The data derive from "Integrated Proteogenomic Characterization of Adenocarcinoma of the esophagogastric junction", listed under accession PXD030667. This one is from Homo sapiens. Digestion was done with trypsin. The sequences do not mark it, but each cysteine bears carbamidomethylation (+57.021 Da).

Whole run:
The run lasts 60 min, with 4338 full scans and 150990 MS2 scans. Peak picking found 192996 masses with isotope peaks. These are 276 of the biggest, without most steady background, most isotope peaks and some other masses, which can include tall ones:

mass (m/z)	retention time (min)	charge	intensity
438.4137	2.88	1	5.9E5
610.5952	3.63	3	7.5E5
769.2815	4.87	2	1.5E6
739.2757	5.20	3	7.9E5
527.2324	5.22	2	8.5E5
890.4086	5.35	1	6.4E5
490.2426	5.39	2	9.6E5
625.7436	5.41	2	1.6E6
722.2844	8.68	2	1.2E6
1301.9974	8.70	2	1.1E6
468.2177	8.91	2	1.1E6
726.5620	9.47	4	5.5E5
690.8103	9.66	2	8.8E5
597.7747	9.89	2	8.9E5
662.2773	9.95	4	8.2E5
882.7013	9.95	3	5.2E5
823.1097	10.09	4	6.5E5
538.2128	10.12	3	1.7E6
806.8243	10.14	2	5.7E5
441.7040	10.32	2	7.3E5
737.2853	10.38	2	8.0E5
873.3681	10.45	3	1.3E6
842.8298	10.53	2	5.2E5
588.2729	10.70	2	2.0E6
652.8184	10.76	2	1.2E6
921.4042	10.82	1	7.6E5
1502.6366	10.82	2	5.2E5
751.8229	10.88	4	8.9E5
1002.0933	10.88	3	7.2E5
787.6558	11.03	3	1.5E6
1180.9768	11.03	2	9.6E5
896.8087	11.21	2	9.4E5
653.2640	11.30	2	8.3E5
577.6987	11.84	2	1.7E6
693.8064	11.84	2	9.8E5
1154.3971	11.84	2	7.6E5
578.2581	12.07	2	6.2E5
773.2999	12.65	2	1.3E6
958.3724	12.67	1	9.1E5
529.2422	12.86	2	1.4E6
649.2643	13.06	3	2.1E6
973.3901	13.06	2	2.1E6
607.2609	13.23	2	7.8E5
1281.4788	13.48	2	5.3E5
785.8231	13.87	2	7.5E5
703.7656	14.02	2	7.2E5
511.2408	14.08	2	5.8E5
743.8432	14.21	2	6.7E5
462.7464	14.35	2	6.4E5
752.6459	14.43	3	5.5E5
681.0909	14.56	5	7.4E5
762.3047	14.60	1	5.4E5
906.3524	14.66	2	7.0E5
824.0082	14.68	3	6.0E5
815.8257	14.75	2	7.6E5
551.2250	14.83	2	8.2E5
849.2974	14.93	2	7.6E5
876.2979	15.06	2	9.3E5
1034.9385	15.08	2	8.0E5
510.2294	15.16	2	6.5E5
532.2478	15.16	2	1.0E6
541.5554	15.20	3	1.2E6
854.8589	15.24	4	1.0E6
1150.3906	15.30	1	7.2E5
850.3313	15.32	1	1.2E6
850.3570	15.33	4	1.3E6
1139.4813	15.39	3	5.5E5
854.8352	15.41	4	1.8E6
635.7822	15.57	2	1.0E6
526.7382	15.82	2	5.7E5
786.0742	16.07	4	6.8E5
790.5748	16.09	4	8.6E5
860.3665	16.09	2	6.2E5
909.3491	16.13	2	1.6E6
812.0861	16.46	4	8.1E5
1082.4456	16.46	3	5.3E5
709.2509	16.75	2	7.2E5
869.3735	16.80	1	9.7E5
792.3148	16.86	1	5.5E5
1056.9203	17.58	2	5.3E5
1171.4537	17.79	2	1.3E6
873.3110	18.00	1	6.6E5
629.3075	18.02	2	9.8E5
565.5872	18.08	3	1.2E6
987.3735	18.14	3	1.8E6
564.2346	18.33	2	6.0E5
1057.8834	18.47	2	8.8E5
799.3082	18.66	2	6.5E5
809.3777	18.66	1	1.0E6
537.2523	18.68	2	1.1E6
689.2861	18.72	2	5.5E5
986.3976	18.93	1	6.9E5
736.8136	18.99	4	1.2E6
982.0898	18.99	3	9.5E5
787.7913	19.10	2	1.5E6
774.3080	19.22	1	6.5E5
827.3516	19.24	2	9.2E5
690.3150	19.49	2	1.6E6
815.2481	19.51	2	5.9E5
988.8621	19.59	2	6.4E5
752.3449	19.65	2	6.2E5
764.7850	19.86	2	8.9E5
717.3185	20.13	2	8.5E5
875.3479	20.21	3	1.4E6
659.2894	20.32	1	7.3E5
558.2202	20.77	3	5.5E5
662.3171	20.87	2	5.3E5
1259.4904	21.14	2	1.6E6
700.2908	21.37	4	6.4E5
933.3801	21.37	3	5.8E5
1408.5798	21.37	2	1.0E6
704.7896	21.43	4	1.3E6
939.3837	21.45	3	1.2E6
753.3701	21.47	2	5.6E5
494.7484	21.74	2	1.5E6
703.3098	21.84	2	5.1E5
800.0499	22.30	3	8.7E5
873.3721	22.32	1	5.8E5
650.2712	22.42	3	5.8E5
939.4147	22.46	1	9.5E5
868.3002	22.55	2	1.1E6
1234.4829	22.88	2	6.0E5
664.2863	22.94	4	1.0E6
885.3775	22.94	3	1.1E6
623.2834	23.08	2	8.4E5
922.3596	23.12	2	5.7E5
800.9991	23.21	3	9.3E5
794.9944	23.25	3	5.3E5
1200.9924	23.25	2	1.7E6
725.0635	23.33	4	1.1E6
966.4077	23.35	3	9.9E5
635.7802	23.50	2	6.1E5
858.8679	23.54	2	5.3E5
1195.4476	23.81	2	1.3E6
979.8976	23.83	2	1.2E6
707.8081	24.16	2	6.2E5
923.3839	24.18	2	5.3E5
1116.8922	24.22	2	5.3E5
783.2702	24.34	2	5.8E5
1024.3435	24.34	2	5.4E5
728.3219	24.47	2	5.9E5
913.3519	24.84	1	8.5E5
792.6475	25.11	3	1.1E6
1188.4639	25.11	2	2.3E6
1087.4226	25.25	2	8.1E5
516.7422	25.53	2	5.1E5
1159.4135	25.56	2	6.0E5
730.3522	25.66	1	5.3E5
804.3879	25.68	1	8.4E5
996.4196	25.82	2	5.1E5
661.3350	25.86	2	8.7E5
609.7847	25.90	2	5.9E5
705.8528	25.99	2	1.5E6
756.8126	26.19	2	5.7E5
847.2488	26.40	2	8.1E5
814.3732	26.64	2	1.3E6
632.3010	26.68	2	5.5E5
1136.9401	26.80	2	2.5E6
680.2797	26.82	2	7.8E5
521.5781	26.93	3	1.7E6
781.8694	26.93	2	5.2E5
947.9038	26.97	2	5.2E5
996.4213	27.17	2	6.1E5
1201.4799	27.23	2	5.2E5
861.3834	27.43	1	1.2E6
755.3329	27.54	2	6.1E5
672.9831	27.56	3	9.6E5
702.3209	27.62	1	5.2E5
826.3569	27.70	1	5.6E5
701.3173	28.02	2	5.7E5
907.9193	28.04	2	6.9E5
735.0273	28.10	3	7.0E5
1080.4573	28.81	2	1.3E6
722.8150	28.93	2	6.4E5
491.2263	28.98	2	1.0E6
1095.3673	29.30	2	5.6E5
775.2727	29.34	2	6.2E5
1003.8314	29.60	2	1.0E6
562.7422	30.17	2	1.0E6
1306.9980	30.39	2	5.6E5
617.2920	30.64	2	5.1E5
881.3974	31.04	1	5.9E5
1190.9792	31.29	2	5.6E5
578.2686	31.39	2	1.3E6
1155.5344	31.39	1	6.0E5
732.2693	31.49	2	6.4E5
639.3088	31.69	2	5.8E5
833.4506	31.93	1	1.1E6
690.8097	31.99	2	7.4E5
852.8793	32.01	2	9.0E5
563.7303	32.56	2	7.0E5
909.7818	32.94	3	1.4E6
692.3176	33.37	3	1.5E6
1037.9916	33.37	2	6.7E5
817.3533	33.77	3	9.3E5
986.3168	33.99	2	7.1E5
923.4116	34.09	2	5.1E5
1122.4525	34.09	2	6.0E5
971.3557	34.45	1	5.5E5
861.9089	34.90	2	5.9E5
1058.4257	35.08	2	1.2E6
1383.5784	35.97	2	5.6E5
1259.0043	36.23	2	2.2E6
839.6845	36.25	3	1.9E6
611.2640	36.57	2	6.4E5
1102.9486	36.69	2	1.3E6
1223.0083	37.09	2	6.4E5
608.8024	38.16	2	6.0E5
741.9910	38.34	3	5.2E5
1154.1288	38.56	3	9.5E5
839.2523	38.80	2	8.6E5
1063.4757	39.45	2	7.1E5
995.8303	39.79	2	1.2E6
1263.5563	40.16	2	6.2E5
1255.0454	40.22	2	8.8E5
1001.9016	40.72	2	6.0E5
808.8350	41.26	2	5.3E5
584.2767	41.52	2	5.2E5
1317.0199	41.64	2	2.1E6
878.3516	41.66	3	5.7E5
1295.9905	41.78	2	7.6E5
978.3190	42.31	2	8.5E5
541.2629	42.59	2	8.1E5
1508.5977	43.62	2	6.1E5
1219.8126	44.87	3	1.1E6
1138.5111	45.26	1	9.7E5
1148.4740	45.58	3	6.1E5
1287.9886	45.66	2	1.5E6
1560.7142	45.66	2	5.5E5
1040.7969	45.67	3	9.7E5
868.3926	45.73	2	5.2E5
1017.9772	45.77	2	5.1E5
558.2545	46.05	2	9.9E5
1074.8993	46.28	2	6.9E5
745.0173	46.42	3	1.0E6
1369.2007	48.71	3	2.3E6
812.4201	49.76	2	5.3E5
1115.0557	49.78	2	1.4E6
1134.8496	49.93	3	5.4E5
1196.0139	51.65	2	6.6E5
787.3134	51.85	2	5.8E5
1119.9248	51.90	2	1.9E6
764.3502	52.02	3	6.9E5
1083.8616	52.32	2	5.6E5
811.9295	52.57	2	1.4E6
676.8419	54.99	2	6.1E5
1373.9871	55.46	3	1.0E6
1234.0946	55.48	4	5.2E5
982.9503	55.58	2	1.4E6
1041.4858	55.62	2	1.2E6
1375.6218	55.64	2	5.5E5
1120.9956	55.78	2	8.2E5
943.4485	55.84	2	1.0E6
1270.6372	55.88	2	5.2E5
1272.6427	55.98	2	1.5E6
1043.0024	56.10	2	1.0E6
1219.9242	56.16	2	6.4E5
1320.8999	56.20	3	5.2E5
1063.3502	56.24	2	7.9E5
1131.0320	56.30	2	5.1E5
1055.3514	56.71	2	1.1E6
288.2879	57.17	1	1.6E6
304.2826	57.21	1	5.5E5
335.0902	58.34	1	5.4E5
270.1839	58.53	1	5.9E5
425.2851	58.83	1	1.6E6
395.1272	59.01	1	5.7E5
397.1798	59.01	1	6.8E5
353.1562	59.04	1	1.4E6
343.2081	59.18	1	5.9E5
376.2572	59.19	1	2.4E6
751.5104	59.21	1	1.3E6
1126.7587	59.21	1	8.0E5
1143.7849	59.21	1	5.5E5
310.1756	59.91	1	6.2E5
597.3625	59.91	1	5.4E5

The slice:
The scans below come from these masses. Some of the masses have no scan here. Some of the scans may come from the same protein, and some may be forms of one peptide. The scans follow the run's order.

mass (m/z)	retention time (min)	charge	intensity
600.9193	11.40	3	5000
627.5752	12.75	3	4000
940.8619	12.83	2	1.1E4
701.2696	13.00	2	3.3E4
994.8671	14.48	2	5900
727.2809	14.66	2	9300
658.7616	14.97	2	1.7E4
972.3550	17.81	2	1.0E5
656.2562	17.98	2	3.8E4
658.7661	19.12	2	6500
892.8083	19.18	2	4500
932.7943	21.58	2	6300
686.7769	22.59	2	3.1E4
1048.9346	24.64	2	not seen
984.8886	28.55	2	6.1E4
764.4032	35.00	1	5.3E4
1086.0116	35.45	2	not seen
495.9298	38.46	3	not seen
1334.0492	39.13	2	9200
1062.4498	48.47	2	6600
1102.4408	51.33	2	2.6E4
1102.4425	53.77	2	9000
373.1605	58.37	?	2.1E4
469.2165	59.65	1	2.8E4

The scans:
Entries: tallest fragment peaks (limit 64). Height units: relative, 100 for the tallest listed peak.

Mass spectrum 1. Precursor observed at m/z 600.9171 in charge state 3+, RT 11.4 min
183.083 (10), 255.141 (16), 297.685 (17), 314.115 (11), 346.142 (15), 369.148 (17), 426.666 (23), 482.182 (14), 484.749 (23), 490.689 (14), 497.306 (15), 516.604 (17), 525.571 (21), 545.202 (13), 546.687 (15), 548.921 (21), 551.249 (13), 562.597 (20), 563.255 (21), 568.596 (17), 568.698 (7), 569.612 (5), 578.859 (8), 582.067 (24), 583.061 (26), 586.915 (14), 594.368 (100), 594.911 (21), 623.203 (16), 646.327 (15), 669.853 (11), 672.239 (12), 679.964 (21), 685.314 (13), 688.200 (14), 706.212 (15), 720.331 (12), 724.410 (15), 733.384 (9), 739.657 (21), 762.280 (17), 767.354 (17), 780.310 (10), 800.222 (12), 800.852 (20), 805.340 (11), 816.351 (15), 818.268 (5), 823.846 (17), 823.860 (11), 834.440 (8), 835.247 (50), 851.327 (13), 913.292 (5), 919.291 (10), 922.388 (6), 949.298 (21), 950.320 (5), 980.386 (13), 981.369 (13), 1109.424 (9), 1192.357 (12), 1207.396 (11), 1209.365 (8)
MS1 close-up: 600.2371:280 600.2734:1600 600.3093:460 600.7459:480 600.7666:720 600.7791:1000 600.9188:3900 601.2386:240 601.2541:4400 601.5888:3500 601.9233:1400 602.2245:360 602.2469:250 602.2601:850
Peptide call: HQAS[Phospho]DSENEEPPKPR (favoured, 65%) or HQASDS[Phospho]ENEEPPKPR (outside chance, 25%)
Too few site-determining ions to place the modification firmly.
Ions assigned for the first candidate:
255.141: y2-NH3
297.685: y5(2+)
369.148: b7-H3PO4(2+)
490.689: b9-H3PO4(2+)
497.306: y4
594.368: y5
594.911: precursor-H2O(3+)
688.200: b6-H2O
706.212: b6
823.846: y14-NH3(2+)
834.440: y7-H2O
835.247: b7
851.327: b8-H3PO4
949.298: b8
980.386: b9-H3PO4
1109.424: b10-H3PO4
1207.396: b10

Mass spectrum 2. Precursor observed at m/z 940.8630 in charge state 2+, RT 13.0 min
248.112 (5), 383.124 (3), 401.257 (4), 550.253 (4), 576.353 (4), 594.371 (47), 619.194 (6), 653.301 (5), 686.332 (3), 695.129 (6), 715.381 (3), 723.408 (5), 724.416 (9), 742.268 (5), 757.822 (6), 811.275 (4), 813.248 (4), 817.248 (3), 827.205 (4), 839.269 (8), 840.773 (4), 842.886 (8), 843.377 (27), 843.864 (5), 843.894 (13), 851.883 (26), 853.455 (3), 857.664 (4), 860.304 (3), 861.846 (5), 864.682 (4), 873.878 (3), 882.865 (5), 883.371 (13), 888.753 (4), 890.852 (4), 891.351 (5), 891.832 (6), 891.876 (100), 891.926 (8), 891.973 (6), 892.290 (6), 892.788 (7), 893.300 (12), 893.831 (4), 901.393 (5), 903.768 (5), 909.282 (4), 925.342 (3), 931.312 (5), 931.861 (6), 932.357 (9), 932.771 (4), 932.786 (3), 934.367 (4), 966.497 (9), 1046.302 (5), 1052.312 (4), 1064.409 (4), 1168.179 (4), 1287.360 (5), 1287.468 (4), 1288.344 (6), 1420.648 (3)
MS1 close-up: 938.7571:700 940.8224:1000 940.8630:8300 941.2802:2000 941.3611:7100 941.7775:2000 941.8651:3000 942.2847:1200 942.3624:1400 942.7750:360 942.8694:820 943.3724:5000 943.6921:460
Peptide call: HQAS[Phospho]DS[Phospho]ENEEPPKPR (probable, 90%)
Ions assigned:
248.112: b2-H2O
594.371: y5
619.194: b5
723.408: y6
817.248: b7-H3PO4
891.876: precursor-H3PO4(2+)
931.312: b8-H3PO4
931.861: precursor-H2O(2+)
932.357: precursor-NH3(2+)
966.497: y8
1287.360: b10

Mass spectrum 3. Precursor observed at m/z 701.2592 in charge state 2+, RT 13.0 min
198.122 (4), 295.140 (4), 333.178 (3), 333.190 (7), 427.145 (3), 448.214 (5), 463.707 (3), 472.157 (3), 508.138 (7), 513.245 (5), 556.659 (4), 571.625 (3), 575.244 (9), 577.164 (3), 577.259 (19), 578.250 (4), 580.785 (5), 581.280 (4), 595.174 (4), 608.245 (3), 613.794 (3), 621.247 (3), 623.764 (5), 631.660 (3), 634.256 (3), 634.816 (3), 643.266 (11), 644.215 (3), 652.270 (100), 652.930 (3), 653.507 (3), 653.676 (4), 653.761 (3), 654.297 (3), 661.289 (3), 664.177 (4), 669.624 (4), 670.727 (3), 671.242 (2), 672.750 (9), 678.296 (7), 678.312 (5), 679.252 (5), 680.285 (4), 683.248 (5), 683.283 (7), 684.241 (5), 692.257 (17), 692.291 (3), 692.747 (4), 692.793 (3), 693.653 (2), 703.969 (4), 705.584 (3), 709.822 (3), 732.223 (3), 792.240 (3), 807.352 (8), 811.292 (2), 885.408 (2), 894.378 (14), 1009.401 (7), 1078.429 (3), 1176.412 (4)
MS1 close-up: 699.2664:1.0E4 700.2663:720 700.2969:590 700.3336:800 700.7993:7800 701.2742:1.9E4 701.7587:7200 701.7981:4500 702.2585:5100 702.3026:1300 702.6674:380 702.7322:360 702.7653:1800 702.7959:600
Peptide call: GPAS[Phospho]DSETEDASR (secure, 99%)
Ions assigned:
198.122: a3
295.140: b4-H3PO4
333.190: y3
448.214: y4
508.138: b5
575.244: y11-H3PO4(2+)
577.164: b6-H2O
577.259: y5
595.174: b6
623.764: y12-H3PO4(2+)
652.270: precursor-H3PO4(2+)
661.289: y6-NH3
672.750: y12(2+)
678.312: y6
692.257: precursor-H2O(2+)
692.747: precursor-NH3(2+)
807.352: y7
894.378: y8
1009.401: y9
1078.429: y10-H3PO4
1176.412: y10

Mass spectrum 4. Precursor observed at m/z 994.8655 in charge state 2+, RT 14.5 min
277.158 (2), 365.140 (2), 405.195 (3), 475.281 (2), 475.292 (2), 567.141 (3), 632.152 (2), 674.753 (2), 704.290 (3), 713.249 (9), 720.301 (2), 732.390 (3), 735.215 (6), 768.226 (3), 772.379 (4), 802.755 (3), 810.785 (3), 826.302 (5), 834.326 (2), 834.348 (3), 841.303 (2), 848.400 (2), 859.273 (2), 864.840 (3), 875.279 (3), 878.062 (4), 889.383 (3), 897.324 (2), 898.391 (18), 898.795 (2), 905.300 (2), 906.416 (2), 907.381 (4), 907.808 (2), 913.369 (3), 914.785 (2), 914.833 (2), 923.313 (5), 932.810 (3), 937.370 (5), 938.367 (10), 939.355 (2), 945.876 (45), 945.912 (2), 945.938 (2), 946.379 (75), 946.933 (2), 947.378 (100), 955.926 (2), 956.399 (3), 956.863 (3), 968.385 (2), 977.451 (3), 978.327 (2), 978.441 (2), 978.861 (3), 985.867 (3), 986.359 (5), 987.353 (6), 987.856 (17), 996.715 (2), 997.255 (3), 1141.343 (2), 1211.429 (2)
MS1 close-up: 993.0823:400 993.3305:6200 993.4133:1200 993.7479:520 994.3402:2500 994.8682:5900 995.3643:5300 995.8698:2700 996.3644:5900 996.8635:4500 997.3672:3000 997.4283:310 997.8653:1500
Peptide call: [Gln->pyro-Glu]-QKMDS[Phospho]DEDEKEGEEEK (probable, 90%)
Ions assigned:
405.195: y3
720.301: y6
768.226: b6
826.302: y14-H3PO4(2+)
848.400: y7
939.355: y15(2+)
945.876: precursor-H3PO4(2+)
946.379: precursor-H3PO4(2+)+i
977.451: y8
985.867: precursor-H2O(2+)
986.359: precursor-NH3(2+)
1141.343: b9

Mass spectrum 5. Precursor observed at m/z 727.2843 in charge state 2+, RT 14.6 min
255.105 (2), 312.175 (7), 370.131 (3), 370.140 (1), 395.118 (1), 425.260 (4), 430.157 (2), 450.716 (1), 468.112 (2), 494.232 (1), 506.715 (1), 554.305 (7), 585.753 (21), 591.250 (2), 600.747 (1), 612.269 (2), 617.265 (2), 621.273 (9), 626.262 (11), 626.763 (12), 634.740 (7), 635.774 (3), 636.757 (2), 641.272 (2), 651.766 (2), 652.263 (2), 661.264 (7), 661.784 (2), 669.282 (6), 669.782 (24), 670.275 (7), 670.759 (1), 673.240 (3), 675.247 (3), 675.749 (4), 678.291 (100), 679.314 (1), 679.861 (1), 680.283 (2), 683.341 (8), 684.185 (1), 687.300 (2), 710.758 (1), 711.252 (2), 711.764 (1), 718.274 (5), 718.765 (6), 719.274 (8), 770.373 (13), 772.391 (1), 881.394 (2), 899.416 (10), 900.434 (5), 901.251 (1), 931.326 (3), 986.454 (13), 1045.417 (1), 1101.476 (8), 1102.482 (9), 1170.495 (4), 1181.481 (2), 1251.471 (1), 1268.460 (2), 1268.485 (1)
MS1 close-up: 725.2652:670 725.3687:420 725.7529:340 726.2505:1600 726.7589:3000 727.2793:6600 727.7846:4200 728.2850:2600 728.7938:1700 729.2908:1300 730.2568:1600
Peptide call: NAS[Phospho]DSESEELHR (secure, 99%)
Ions assigned:
255.105: b3-H3PO4
312.175: y2
370.140: b4-H3PO4
425.260: y3
468.112: b4
554.305: y4
585.753: y10-H3PO4(2+)
591.250: b11-H3PO4(2+)
621.273: y11-H3PO4(2+)
634.740: y10(2+)
661.264: y11-H2O(2+)
670.275: y11(2+)
673.240: b7-H3PO4
678.291: precursor-H3PO4(2+)
683.341: y5
684.185: b6
718.274: precursor-H2O(2+)
718.765: precursor-NH3(2+)
770.373: y6
881.394: y7-H2O
899.416: y7
931.326: b9-H3PO4
986.454: y8
1101.476: y9
1102.482: y9+i
1170.495: y10-H3PO4
1181.481: b11-H3PO4
1251.471: y10-NH3
1268.485: y10

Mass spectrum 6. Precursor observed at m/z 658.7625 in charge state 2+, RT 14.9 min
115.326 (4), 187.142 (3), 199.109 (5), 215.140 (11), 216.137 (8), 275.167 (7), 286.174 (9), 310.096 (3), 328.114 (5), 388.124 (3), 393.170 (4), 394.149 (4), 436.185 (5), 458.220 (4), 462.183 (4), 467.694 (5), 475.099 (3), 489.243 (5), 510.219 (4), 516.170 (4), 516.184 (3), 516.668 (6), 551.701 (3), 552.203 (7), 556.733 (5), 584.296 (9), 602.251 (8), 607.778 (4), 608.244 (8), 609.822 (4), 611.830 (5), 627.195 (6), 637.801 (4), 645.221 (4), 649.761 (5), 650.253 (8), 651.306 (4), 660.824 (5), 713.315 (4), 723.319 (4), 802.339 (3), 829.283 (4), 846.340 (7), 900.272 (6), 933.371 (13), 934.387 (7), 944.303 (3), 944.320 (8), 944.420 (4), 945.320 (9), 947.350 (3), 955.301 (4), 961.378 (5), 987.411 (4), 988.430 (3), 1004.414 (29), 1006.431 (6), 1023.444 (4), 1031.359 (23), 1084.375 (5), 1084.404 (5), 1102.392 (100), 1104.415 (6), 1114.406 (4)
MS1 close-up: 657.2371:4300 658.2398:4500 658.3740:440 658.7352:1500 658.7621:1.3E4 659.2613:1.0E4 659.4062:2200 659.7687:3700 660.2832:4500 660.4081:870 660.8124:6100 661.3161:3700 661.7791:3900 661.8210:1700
Peptide call: TIASDS[Phospho]EEEAGK (secure, 99%)
Ions assigned:
187.142: a2
215.140: b2
275.167: y3
286.174: b3
516.184: y9(2+)
551.701: y10(2+)
608.244: y11(2+)
649.761: precursor-H2O(2+)
650.253: precursor-NH3(2+)
829.283: y7
846.340: y8-H3PO4
933.371: y9-H3PO4
944.320: y8
945.320: y8+i
1004.414: y10-H3PO4
1031.359: y9
1084.375: y10-H2O
1102.392: y10

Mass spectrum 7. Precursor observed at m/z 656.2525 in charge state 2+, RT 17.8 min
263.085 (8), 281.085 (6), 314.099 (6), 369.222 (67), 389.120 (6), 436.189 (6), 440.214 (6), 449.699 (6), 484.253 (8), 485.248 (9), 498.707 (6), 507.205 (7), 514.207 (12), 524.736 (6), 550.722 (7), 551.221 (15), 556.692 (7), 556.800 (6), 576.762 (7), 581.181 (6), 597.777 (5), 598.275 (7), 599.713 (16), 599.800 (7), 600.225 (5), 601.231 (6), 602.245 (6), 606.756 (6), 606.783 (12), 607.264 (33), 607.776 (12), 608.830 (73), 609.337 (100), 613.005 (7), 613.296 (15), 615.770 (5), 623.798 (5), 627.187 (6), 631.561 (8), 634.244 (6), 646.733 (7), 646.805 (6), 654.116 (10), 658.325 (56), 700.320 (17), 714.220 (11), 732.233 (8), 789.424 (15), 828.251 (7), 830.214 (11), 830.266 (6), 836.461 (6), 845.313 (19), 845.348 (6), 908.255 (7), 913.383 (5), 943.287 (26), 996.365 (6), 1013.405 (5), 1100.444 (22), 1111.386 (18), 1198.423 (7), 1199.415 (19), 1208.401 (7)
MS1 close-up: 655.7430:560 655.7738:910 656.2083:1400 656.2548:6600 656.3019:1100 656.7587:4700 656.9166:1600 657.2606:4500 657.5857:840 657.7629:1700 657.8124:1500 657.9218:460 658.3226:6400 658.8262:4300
Peptide call: ISDS[Phospho]ESEDPPR (secure, 98%)
Ions assigned:
369.222: y3
449.699: y8-H3PO4(2+)
484.253: y4
507.205: y9-H3PO4(2+)
514.207: b5-H3PO4
550.722: y10-H3PO4(2+)
599.713: y10(2+)
607.264: precursor-H3PO4(2+)
613.296: y5
700.320: y6
828.251: b7
845.313: b8-H3PO4
943.287: b8
996.365: y8
1013.405: y9-H3PO4
1100.444: y10-H3PO4
1111.386: y9
1198.423: y10

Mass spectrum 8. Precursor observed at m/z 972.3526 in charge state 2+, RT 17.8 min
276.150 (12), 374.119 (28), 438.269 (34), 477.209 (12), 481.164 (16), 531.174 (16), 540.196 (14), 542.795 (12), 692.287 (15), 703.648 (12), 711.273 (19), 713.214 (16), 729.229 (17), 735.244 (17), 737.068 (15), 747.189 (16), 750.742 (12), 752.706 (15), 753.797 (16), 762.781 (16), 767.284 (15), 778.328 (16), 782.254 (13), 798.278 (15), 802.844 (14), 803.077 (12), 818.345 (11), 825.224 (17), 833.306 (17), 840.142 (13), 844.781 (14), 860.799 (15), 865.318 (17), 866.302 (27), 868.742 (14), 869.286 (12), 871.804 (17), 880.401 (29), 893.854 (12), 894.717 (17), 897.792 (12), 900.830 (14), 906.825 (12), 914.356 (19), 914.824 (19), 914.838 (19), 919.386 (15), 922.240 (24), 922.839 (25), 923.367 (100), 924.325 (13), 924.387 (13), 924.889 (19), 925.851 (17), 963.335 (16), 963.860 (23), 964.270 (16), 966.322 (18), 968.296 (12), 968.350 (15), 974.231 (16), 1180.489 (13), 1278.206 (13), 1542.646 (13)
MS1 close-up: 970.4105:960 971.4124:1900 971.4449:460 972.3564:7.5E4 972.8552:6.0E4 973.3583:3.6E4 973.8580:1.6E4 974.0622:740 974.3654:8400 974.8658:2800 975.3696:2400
Peptide call: DYDEEEQGYDS[Phospho]EKEK (favoured, 80%) or DYDEEEQGY[Phospho]DSEKEK (outside chance, 5%)
Too few site-determining ions to place the modification firmly.
Ions assigned for the first candidate:
276.150: y2
374.119: int. DEE
711.273: y11(2+)
767.284: y12-NH3(2+)
833.306: y13(2+)
880.401: y7-H3PO4
914.838: y14(2+)
923.367: precursor-H3PO4(2+)
966.322: b8

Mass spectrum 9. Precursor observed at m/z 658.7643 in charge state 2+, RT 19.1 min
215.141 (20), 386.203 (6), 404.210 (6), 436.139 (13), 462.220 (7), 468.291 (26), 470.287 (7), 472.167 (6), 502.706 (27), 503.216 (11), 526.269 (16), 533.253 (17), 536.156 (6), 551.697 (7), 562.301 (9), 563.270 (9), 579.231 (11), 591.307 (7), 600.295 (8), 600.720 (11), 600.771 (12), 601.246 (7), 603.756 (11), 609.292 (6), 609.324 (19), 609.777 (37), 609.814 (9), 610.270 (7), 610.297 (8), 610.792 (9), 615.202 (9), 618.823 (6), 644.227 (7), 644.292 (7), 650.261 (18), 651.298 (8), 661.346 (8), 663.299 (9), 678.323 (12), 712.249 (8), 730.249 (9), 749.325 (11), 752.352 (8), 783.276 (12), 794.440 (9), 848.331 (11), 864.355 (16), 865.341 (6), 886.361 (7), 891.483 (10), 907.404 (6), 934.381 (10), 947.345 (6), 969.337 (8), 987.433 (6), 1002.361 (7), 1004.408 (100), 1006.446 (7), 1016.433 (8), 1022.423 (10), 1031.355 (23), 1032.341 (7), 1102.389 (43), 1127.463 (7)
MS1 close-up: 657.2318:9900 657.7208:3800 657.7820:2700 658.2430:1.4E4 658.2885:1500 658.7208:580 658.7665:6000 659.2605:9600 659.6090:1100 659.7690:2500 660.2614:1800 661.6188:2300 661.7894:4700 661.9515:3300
Same precursor as scan 6, but 4 min later. A modification may sit on another residue here, which would move the fragments between the two sites. Recurring here: that scan's b2, y9, y10 and y10(2+).
Peptide call: TIAS[Phospho]DSEEEAGK (secure, 99%)
Ions assigned:
215.141: b2
386.203: y4-H2O
404.210: y4
502.706: y10-H3PO4(2+)
533.253: y5
551.697: y10(2+)
609.777: precursor-H3PO4(2+)
644.292: y6-H2O
749.325: y7
864.355: y8
1004.408: y10-H3PO4
1031.355: y9
1102.389: y10

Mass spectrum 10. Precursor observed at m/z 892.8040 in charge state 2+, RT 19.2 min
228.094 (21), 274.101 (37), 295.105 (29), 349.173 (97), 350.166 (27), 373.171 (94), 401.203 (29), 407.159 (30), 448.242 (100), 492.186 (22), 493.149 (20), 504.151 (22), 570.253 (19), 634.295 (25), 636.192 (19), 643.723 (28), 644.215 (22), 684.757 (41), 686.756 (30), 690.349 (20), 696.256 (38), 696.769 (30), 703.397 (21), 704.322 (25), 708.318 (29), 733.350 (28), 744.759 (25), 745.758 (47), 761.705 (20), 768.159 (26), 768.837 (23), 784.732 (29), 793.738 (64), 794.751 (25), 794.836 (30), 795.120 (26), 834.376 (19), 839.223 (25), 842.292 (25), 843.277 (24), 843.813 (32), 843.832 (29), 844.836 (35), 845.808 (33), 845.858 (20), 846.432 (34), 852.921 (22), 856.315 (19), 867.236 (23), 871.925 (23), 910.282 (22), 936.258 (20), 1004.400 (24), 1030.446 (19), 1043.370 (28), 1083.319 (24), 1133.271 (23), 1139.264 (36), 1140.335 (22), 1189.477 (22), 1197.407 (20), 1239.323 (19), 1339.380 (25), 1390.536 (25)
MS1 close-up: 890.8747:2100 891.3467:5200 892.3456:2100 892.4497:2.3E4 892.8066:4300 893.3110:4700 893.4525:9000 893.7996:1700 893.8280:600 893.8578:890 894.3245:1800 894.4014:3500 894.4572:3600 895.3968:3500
Peptide call: VVSDADDS[Phospho]DS[Phospho]DAVSDK (probable, 85%)
Ions assigned:
274.101: int. SDA
349.173: y3
373.171: int. VSDA
401.203: b4
448.242: y4
634.295: y6
643.723: y12-H3PO4(2+)
744.759: y14-H3PO4(2+)
784.732: y14-H2O(2+)
793.738: y14(2+)
843.277: y15(2+)
843.832: precursor-H3PO4(2+)
1083.319: y9

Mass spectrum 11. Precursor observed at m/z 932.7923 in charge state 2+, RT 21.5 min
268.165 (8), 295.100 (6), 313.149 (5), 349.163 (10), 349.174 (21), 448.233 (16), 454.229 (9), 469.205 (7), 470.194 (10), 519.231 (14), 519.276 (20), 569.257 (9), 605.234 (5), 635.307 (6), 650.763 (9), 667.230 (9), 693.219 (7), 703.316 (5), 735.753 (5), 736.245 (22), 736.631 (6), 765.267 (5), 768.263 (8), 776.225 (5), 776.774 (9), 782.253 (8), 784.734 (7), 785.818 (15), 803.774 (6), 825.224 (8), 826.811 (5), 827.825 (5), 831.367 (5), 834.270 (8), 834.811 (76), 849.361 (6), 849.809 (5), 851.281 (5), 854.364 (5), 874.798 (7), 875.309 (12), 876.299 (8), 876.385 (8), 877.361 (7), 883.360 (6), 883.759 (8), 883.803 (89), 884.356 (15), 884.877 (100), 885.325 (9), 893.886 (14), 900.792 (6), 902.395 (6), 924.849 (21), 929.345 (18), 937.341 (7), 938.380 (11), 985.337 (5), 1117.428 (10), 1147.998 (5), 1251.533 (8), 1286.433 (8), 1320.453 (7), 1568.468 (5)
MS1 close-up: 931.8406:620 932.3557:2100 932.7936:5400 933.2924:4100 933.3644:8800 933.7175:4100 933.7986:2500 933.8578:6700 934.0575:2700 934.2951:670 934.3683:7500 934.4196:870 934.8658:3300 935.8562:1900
Peptide call: VVS[Phospho]DADDS[Phospho]DS[Phospho]DAVSDK (secure, 98%)
Ions assigned:
268.165: b3-H3PO4
349.174: y3
448.233: y4
454.229: b5-H3PO4
519.276: y5
569.257: b6-H3PO4
667.230: b6
703.316: y7-H3PO4
782.253: b7
784.734: y14-H3PO4(2+)
825.224: y14-NH3(2+)
834.270: y15-H3PO4(2+)
851.281: b8-H3PO4
883.803: precursor-H3PO4(2+)
985.337: y9-H3PO4
1286.433: y12-H3PO4
1568.468: y14-H3PO4

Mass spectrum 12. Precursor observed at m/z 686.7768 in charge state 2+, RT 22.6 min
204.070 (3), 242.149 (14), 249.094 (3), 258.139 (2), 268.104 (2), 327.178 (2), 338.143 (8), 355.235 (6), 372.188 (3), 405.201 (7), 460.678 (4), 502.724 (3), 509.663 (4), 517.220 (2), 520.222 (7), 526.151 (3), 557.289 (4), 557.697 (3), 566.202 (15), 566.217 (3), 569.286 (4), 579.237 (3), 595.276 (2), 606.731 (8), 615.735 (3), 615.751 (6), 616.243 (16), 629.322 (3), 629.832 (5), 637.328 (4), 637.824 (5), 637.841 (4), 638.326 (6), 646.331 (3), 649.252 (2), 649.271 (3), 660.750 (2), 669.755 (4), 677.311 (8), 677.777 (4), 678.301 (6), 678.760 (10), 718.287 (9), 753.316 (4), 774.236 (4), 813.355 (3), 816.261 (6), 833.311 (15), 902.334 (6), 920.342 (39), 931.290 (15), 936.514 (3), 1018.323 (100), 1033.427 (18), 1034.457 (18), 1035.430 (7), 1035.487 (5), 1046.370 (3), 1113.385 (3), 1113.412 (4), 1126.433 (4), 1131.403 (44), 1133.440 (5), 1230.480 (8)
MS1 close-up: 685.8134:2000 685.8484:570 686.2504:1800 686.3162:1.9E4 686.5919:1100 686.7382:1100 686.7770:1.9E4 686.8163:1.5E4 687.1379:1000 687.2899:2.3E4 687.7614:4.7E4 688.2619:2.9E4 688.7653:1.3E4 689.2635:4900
Peptide call: AAVLSDS[Phospho]EDEEK (secure, 99%)
Ions assigned:
242.149: b3
355.235: b4
405.201: y3
460.678: y8-H3PO4(2+)
509.663: y8(2+)
517.220: y9-H3PO4(2+)
520.222: y4
557.289: b6
557.697: y9-NH3(2+)
566.202: y9(2+)
606.731: y10-H2O(2+)
615.735: y10(2+)
649.271: y5
677.777: precursor-H2O(2+)
718.287: y6-H3PO4
816.261: y6
833.311: y7-H3PO4
920.342: y8-H3PO4
931.290: y7
1018.323: y8
1033.427: y9-H3PO4
1113.385: y9-H2O
1131.403: y9
1230.480: y10

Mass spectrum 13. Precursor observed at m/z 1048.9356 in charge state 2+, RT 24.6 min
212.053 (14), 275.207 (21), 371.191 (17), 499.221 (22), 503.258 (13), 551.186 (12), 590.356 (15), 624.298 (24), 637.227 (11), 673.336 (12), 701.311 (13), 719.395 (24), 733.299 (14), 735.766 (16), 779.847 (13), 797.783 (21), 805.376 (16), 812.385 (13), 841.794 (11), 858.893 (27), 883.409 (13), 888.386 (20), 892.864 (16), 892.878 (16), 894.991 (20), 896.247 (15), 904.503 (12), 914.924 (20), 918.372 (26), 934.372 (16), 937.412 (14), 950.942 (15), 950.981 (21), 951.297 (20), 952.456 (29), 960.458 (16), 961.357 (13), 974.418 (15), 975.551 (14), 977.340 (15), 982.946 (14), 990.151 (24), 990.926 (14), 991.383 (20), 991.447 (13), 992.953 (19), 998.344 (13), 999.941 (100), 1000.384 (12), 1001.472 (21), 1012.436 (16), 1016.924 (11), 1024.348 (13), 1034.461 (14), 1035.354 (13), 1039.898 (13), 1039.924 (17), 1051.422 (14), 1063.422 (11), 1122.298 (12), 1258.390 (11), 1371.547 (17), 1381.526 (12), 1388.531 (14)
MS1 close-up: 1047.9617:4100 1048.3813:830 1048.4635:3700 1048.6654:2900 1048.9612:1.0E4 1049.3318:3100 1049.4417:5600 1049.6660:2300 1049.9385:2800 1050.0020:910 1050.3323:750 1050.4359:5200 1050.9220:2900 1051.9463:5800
Peptide call: TIAS[Phospho]DS[Phospho]EEEAGKELSDKK (uncertain, 40%) or T[Phospho]IASDS[Phospho]EEEAGKELSDKK (outside chance, 30%) or T[Phospho]IAS[Phospho]DSEEEAGKELSDKK (outside chance, 20%)
Too few site-determining ions to place the modification firmly.
Ions assigned for the first candidate:
275.207: y2
590.356: y5
637.227: b6-H3PO4
673.336: y12-NH3(2+)
719.395: y6
892.878: y16-H3PO4(2+)
904.503: y8
975.551: y9
999.941: precursor-H3PO4(2+)
1024.348: b9-H3PO4
1039.924: precursor-H2O(2+)

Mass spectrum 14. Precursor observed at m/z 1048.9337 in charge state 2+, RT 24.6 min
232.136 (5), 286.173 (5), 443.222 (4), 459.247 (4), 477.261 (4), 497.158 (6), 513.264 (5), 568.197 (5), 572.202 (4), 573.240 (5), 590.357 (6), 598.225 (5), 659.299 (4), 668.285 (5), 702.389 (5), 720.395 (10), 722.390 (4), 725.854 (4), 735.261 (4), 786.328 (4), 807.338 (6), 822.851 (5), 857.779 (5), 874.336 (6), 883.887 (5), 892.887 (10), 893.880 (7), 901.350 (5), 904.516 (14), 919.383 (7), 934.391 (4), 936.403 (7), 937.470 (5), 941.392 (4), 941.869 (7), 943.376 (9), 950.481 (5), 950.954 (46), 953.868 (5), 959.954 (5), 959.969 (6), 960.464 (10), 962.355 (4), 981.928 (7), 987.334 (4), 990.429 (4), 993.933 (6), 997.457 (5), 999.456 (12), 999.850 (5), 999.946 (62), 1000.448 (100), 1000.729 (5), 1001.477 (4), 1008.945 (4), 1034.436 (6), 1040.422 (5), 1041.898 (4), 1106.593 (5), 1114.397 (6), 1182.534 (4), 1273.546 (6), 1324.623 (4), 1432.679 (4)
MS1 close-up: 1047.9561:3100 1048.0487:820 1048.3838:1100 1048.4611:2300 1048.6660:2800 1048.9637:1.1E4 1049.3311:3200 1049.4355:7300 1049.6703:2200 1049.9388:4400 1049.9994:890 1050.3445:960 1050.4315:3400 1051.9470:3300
Peptide call: TIAS[Phospho]DS[Phospho]EEEAGKELSDKK (probable, 85%)
Ions assigned:
286.173: b3
477.261: y4
568.197: b5
590.357: y5
822.851: y14(2+)
892.887: y16-H3PO4(2+)
904.516: y8
941.869: y16(2+)
999.946: precursor-H3PO4(2+)
1000.448: precursor-H3PO4(2+)+i
1040.422: precursor-NH3(2+)

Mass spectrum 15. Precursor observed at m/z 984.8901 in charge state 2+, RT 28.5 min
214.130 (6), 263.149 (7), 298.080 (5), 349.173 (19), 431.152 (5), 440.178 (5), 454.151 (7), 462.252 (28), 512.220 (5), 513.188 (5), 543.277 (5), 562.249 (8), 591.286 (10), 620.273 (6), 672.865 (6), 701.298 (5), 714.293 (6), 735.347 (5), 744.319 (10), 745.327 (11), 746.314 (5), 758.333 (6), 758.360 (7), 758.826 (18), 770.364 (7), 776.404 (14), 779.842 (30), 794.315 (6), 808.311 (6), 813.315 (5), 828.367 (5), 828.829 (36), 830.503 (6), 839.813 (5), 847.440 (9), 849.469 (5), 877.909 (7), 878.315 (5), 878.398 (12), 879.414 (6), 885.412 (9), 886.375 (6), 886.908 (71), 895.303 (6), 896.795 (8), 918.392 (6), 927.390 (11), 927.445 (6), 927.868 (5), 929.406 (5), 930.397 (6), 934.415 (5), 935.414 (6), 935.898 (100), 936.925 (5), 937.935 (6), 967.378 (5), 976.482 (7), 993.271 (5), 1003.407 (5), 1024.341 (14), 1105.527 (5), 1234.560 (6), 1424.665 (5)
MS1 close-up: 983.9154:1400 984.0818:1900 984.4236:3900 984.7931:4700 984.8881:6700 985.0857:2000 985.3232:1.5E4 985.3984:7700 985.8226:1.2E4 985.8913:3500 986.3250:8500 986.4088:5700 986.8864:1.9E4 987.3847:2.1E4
Peptide call: TIAS[Phospho]DS[Phospho]EEEAGKELSDK (uncertain, 55%) or T[Phospho]IAS[Phospho]DSEEEAGKELSDK (outside chance, 25%) or T[Phospho]IASDS[Phospho]EEEAGKELSDK (outside chance, 20%)
Too few site-determining ions to place the modification firmly.
Ions assigned for the first candidate:
349.173: y3
462.252: y4
591.286: y5
776.404: y7
828.829: y15-H3PO4(2+)
847.440: y8
895.303: b8-H3PO4
935.898: precursor-H3PO4(2+)
976.482: y9
993.271: b8
1024.341: b9-H3PO4
1105.527: y10
1234.560: y11

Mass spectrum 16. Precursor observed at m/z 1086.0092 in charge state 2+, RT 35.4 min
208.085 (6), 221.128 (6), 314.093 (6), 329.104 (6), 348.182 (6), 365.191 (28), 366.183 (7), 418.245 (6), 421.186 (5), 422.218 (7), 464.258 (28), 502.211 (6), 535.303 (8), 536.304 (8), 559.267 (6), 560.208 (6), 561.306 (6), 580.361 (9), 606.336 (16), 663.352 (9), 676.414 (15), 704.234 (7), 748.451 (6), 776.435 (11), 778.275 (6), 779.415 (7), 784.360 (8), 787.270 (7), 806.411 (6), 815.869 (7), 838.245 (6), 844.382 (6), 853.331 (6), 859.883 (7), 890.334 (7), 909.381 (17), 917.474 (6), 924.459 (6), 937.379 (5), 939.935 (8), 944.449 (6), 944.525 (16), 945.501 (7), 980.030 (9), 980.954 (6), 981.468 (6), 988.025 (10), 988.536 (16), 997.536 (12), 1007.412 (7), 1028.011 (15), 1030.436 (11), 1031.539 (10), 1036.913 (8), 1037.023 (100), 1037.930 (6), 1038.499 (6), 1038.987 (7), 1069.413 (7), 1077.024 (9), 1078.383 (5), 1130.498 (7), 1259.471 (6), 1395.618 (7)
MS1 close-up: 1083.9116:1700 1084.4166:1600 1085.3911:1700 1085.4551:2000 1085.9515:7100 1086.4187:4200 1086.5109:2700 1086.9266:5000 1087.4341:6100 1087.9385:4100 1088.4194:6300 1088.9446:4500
Peptide call: LNHVAAGLVS[Phospho]PSLKS[Phospho]DTSSK (uncertain, 50%) or LNHVAAGLVS[Phospho]PS[Phospho]LKSDTSSK (outside chance, 20%) or LNHVAAGLVS[Phospho]PSLKSDTSS[Phospho]K (outside chance, 10%) or LNHVAAGLVS[Phospho]PSLKSDTS[Phospho]SK (outside chance, 5%)
Too few site-determining ions to place the modification firmly.
Ions assigned for the first candidate:
365.191: b3
422.218: y4
464.258: b4
606.336: b6
663.352: b7
776.435: b8
944.525: b10-H3PO4
1031.539: y10-H3PO4
1037.023: precursor-H3PO4(2+)

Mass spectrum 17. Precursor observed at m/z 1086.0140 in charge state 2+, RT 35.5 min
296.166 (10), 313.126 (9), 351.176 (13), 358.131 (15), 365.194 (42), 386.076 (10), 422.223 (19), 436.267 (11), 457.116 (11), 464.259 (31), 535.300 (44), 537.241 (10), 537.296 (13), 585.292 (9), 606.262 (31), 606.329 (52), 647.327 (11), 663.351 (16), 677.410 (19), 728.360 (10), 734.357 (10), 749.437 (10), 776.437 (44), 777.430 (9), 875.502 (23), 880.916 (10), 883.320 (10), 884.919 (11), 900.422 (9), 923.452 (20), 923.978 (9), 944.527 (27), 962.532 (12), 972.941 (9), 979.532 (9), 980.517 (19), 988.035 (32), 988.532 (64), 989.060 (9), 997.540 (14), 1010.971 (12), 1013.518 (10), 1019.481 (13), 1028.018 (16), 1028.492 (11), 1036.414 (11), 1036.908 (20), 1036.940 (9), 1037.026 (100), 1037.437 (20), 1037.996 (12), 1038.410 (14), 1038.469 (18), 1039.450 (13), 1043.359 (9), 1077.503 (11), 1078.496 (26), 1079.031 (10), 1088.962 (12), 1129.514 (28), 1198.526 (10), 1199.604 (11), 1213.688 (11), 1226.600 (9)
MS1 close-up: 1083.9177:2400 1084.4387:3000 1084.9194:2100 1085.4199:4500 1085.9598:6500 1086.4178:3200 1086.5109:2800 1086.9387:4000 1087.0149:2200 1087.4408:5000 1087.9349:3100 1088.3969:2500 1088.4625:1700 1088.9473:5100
Peptide call: LNHVAAGLVS[Phospho]PSLKS[Phospho]DTSSK (uncertain, 60%) or LNHVAAGLVSPS[Phospho]LKS[Phospho]DTSSK (outside chance, 15%) or LNHVAAGLVS[Phospho]PS[Phospho]LKSDTSSK (outside chance, 15%)
Too few site-determining ions to place the modification firmly.
Ions assigned for the first candidate:
351.176: int. NHV
365.194: b3
422.223: y4
436.267: a4
464.259: b4
535.300: b5
537.241: y5
606.262: y6-H3PO4
606.329: b6
663.351: b7
734.357: y7-H3PO4
776.437: b8
875.502: b9
923.452: y18-H3PO4(2+)
944.527: b10-H3PO4
1037.026: precursor-H3PO4(2+)
1077.503: precursor-NH3(2+)
1129.514: y10
1198.526: y11-H3PO4
1226.600: b12

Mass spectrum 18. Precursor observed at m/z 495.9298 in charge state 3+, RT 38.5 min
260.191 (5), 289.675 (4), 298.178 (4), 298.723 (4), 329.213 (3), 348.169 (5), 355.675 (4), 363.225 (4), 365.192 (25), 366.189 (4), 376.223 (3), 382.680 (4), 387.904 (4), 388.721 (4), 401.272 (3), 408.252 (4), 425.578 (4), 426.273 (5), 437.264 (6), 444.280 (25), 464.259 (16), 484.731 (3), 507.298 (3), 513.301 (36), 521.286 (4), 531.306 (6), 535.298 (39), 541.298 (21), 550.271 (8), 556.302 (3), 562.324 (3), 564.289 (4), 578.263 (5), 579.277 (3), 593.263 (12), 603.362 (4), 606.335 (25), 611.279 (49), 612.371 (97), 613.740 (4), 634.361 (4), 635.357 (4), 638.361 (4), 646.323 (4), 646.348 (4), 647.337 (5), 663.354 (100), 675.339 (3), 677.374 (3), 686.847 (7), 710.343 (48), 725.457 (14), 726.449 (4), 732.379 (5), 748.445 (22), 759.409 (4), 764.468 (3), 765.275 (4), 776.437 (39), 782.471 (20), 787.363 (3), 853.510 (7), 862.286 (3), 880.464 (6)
Peptide call: LNHVAAGLVS[Phospho]PSLK (secure, 98%)
Ions assigned:
260.191: y2
329.213: y3-H2O
348.169: b3-NH3
355.675: y6(2+)
363.225: y7-H3PO4(2+)
365.192: b3
388.721: b8(2+)
426.273: y4-H2O
444.280: y4
464.259: b4
507.298: a5
513.301: y5-H3PO4
521.286: b11-H3PO4(2+)
535.298: b5
593.263: y5-H2O
606.335: b6
611.279: y5
612.371: y6-H3PO4
635.357: a7
646.323: b7-NH3
663.354: b7
686.847: y13(2+)
710.343: y6
725.457: y7-H3PO4
748.445: a8
759.409: b8-NH3
776.437: b8
782.471: y8-H3PO4
853.510: y9-H3PO4

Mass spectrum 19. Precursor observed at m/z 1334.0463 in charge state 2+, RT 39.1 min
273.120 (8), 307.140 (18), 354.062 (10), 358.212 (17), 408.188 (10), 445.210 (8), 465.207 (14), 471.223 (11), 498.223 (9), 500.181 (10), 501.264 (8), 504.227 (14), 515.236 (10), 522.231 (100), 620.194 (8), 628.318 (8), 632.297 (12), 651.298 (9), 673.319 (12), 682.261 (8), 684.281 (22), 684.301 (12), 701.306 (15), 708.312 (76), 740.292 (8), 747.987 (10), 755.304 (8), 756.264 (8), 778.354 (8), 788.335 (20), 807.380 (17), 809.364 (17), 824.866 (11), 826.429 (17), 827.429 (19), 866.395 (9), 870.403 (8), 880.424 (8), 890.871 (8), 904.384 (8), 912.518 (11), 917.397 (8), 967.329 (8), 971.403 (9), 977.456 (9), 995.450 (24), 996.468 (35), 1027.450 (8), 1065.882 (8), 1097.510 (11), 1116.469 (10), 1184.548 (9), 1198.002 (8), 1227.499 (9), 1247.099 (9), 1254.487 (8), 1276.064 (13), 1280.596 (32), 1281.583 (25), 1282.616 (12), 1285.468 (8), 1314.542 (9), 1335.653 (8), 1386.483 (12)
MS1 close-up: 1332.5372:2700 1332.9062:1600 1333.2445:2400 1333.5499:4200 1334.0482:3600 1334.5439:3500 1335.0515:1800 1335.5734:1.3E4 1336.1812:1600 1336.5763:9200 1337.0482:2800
Peptide call: not identified

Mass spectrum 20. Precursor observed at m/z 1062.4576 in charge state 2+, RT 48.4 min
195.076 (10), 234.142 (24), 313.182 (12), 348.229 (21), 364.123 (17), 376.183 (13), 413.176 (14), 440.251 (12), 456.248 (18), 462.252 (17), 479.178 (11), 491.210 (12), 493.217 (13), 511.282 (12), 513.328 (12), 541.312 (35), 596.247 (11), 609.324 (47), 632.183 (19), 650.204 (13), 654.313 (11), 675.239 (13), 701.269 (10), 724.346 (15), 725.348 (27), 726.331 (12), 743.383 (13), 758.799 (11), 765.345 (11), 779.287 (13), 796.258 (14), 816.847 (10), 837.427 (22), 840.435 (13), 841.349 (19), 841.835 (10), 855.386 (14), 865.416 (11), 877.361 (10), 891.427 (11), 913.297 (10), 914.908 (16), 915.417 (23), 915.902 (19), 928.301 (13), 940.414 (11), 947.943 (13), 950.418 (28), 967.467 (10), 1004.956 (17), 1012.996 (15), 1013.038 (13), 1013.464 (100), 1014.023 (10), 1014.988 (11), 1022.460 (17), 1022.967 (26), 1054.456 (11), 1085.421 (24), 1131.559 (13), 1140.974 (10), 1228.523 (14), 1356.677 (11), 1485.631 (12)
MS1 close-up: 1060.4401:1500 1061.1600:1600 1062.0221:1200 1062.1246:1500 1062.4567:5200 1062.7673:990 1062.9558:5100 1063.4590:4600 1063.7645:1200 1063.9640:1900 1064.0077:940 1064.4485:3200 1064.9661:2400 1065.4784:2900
Peptide call: KS[Phospho]PVFSDEDSDLDFDISK (secure, 99%)
Ions assigned:
234.142: y2
364.123: int. S[Phospho]PV
376.183: int. LDF
462.252: y4
479.178: int. FSDE
491.210: int. DLDF
541.312: b5-H3PO4
609.324: y5
724.346: y6
726.331: b6
743.383: b7-H3PO4
816.847: y14(2+)
837.427: y7
841.349: b7
914.908: y16(2+)
915.417: y16(2+)+i
940.414: b17-H3PO4(2+)
1013.464: precursor-H3PO4(2+)
1022.460: y9-NH3
1085.421: b9
1485.631: y13

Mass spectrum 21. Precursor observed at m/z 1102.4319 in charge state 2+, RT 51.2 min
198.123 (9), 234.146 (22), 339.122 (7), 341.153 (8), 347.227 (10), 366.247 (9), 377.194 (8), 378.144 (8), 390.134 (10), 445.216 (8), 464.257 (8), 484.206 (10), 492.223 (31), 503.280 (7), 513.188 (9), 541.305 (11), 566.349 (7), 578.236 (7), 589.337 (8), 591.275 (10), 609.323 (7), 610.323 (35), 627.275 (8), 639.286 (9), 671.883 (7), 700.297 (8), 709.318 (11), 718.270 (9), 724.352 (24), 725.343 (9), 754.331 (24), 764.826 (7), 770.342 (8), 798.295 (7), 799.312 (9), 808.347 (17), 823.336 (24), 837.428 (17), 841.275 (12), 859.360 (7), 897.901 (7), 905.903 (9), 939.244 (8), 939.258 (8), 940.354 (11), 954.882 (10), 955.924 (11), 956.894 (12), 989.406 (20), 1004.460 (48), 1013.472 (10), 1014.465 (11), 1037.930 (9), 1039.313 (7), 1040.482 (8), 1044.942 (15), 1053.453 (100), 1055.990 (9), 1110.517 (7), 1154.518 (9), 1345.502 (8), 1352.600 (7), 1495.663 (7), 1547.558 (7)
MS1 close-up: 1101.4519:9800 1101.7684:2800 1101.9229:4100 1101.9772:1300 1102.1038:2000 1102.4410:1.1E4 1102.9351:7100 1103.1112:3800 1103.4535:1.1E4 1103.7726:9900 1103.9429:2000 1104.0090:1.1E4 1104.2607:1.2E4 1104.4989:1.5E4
Relative to scan 20, the neutral mass is about 79.95 Da heavier. Shared peaks include scan 20's y2, y5, y6 and y7. Moved by the same mass, divided by the ion's charge: scan 20's y16(2+) to 954.882.
Peptide call: KS[Phospho]PVFS[Phospho]DEDSDLDFDISK (secure, 98%)
Ions assigned:
198.123: b2-H3PO4
234.146: y2
347.227: y3
492.223: b4
541.305: b5-H3PO4
609.323: y5
639.286: b5
724.352: y6
798.295: b13(2+)
823.336: b7-H3PO4
837.428: y7
905.903: y16-H3PO4(2+)
954.882: y16(2+)
989.406: y17-H3PO4(2+)
1053.453: precursor-H3PO4(2+)
1154.518: y10
1547.558: y13-H2O

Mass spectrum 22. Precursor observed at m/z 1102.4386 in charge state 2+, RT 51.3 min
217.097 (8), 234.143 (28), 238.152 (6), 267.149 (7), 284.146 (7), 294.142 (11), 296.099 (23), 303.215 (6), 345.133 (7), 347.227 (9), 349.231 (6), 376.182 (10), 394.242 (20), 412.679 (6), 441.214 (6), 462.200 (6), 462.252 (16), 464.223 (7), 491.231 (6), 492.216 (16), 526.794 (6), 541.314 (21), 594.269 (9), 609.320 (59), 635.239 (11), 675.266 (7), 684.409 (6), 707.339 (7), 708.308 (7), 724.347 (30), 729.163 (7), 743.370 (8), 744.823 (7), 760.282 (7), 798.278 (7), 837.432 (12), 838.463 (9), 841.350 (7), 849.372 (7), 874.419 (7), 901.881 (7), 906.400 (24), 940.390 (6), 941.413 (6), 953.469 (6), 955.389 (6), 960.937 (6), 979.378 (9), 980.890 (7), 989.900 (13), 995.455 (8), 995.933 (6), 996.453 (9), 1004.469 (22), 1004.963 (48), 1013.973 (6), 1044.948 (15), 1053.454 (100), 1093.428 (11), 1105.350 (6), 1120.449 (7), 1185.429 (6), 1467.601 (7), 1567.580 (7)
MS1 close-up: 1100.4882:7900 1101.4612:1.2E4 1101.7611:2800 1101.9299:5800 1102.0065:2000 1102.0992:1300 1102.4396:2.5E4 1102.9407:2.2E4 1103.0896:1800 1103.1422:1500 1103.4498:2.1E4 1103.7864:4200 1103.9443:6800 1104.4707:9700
The same precursor as scan 21 and at about the same time. A modification may sit on another residue here, which would move the fragments between the two sites. Shared peaks include scan 21's b4, b13(2+), y2, y3, y5, y6 and y7.
Peptide call: KS[Phospho]PVFSDEDS[Phospho]DLDFDISK (probable, 95%)
Ions assigned:
234.143: y2
296.099: b2
347.227: y3
376.182: int. LDF
394.242: b4-H3PO4
462.252: y4
464.223: a4
492.216: b4
541.314: b5-H3PO4
609.320: y5
635.239: b11-H3PO4(2+)
708.308: b6-H2O
724.347: y6
743.370: b7-H3PO4
798.278: b13(2+)
837.432: y7
841.350: b7
1053.454: precursor-H3PO4(2+)
1093.428: precursor-H2O(2+)
1467.601: y13-H3PO4

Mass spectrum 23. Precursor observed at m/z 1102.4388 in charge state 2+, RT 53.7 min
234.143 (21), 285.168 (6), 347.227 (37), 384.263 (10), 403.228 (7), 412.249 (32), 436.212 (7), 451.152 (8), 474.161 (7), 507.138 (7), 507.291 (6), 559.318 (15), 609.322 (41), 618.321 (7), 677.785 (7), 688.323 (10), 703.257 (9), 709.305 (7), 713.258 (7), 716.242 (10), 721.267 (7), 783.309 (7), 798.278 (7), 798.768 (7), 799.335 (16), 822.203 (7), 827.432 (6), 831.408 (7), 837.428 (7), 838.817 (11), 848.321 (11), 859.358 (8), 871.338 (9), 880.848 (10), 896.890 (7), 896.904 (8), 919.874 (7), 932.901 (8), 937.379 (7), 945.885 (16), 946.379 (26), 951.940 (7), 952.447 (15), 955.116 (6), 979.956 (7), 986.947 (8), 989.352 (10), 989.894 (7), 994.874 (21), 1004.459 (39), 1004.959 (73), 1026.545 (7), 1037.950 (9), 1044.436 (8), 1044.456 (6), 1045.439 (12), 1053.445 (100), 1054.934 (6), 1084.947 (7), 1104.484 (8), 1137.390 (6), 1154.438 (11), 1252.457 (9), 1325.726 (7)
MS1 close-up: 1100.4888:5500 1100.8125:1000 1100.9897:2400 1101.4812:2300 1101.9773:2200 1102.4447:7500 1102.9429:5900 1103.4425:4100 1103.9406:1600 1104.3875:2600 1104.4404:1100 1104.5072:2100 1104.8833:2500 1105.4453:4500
The same precursor as scan 22, but 2 min later. A modification may sit on another residue here, which would move the fragments between the two sites. Shared peaks include that scan's b13(2+), y2, y3, y5 and y7.
Peptide call: KSPVFS[Phospho]DEDS[Phospho]DLDFDISK (probable, 90%)
Ions assigned:
234.143: y2
347.227: y3
412.249: b4
559.318: b5
609.322: y5
709.305: b6-NH3
798.278: b13(2+)
837.428: y7
945.885: y16-H3PO4(2+)
946.379: y16-H3PO4(2+)+i
952.447: y8
994.874: y16(2+)
1053.445: precursor-H3PO4(2+)
1154.438: b10-H3PO4

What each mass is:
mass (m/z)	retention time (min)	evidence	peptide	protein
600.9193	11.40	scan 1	HQAS[Phospho]DSENEEPPKPR (site uncertain)	IWS1
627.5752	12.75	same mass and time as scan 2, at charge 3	HQAS[Phospho]DS[Phospho]ENEEPPKPR	IWS1
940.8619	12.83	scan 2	HQAS[Phospho]DS[Phospho]ENEEPPKPR	IWS1
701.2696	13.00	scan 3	GPAS[Phospho]DSETEDASR	IWS1
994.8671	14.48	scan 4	[Gln->pyro-Glu]-QKMDS[Phospho]DEDEKEGEEEK	IWS1
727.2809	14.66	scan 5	NAS[Phospho]DSESEELHR	IWS1
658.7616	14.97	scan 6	TIASDS[Phospho]EEEAGK	IWS1
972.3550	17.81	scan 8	DYDEEEQGYDS[Phospho]EKEK (site uncertain)	SRSF11
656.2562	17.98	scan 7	ISDS[Phospho]ESEDPPR	IWS1
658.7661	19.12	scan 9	TIAS[Phospho]DSEEEAGK	IWS1
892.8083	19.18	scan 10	VVSDADDS[Phospho]DS[Phospho]DAVSDK	IWS1
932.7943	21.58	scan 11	VVS[Phospho]DADDS[Phospho]DS[Phospho]DAVSDK	IWS1
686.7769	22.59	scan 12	AAVLSDS[Phospho]EDEEK	IWS1
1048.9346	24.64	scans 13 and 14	TIAS[Phospho]DS[Phospho]EEEAGKELSDKK	IWS1
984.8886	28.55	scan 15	TIAS[Phospho]DS[Phospho]EEEAGKELSDK (site uncertain)	IWS1
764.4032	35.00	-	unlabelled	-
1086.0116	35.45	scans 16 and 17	LNHVAAGLVS[Phospho]PSLKS[Phospho]DTSSK (site uncertain)	SRSF11
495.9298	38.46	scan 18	LNHVAAGLVS[Phospho]PSLK	SRSF11
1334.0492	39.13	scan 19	unlabelled	-
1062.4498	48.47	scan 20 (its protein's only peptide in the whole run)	KS[Phospho]PVFSDEDSDLDFDISK	MPHOSPH10 (rests on one peptide)
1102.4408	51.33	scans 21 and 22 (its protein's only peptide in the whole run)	KS[Phospho]PVFS[Phospho]DEDSDLDFDISK	MPHOSPH10 (rests on one peptide)
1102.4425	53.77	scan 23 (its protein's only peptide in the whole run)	KSPVFS[Phospho]DEDS[Phospho]DLDFDISK	MPHOSPH10 (rests on one peptide)
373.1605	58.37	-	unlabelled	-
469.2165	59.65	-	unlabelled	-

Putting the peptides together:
- Scans 1, 2, 3, 4, 5, 6, 7, 9, 10, 11, 12, 13, 14 and 15: 10 peptides of Protein IWS1 homolog (IWS1, Q96ST2). These scans cover residues 78-89, 193-207, 247-257, 310-322, 373-388, 394-405, 413-428 and 435-452 of its 819 residues.
- Scans 8, 16, 17 and 18: 3 peptides of Serine/arginine-rich splicing factor 11 (SRSF11, Q05519). These scans cover residues 198-217 and 424-438 of its 484 residues.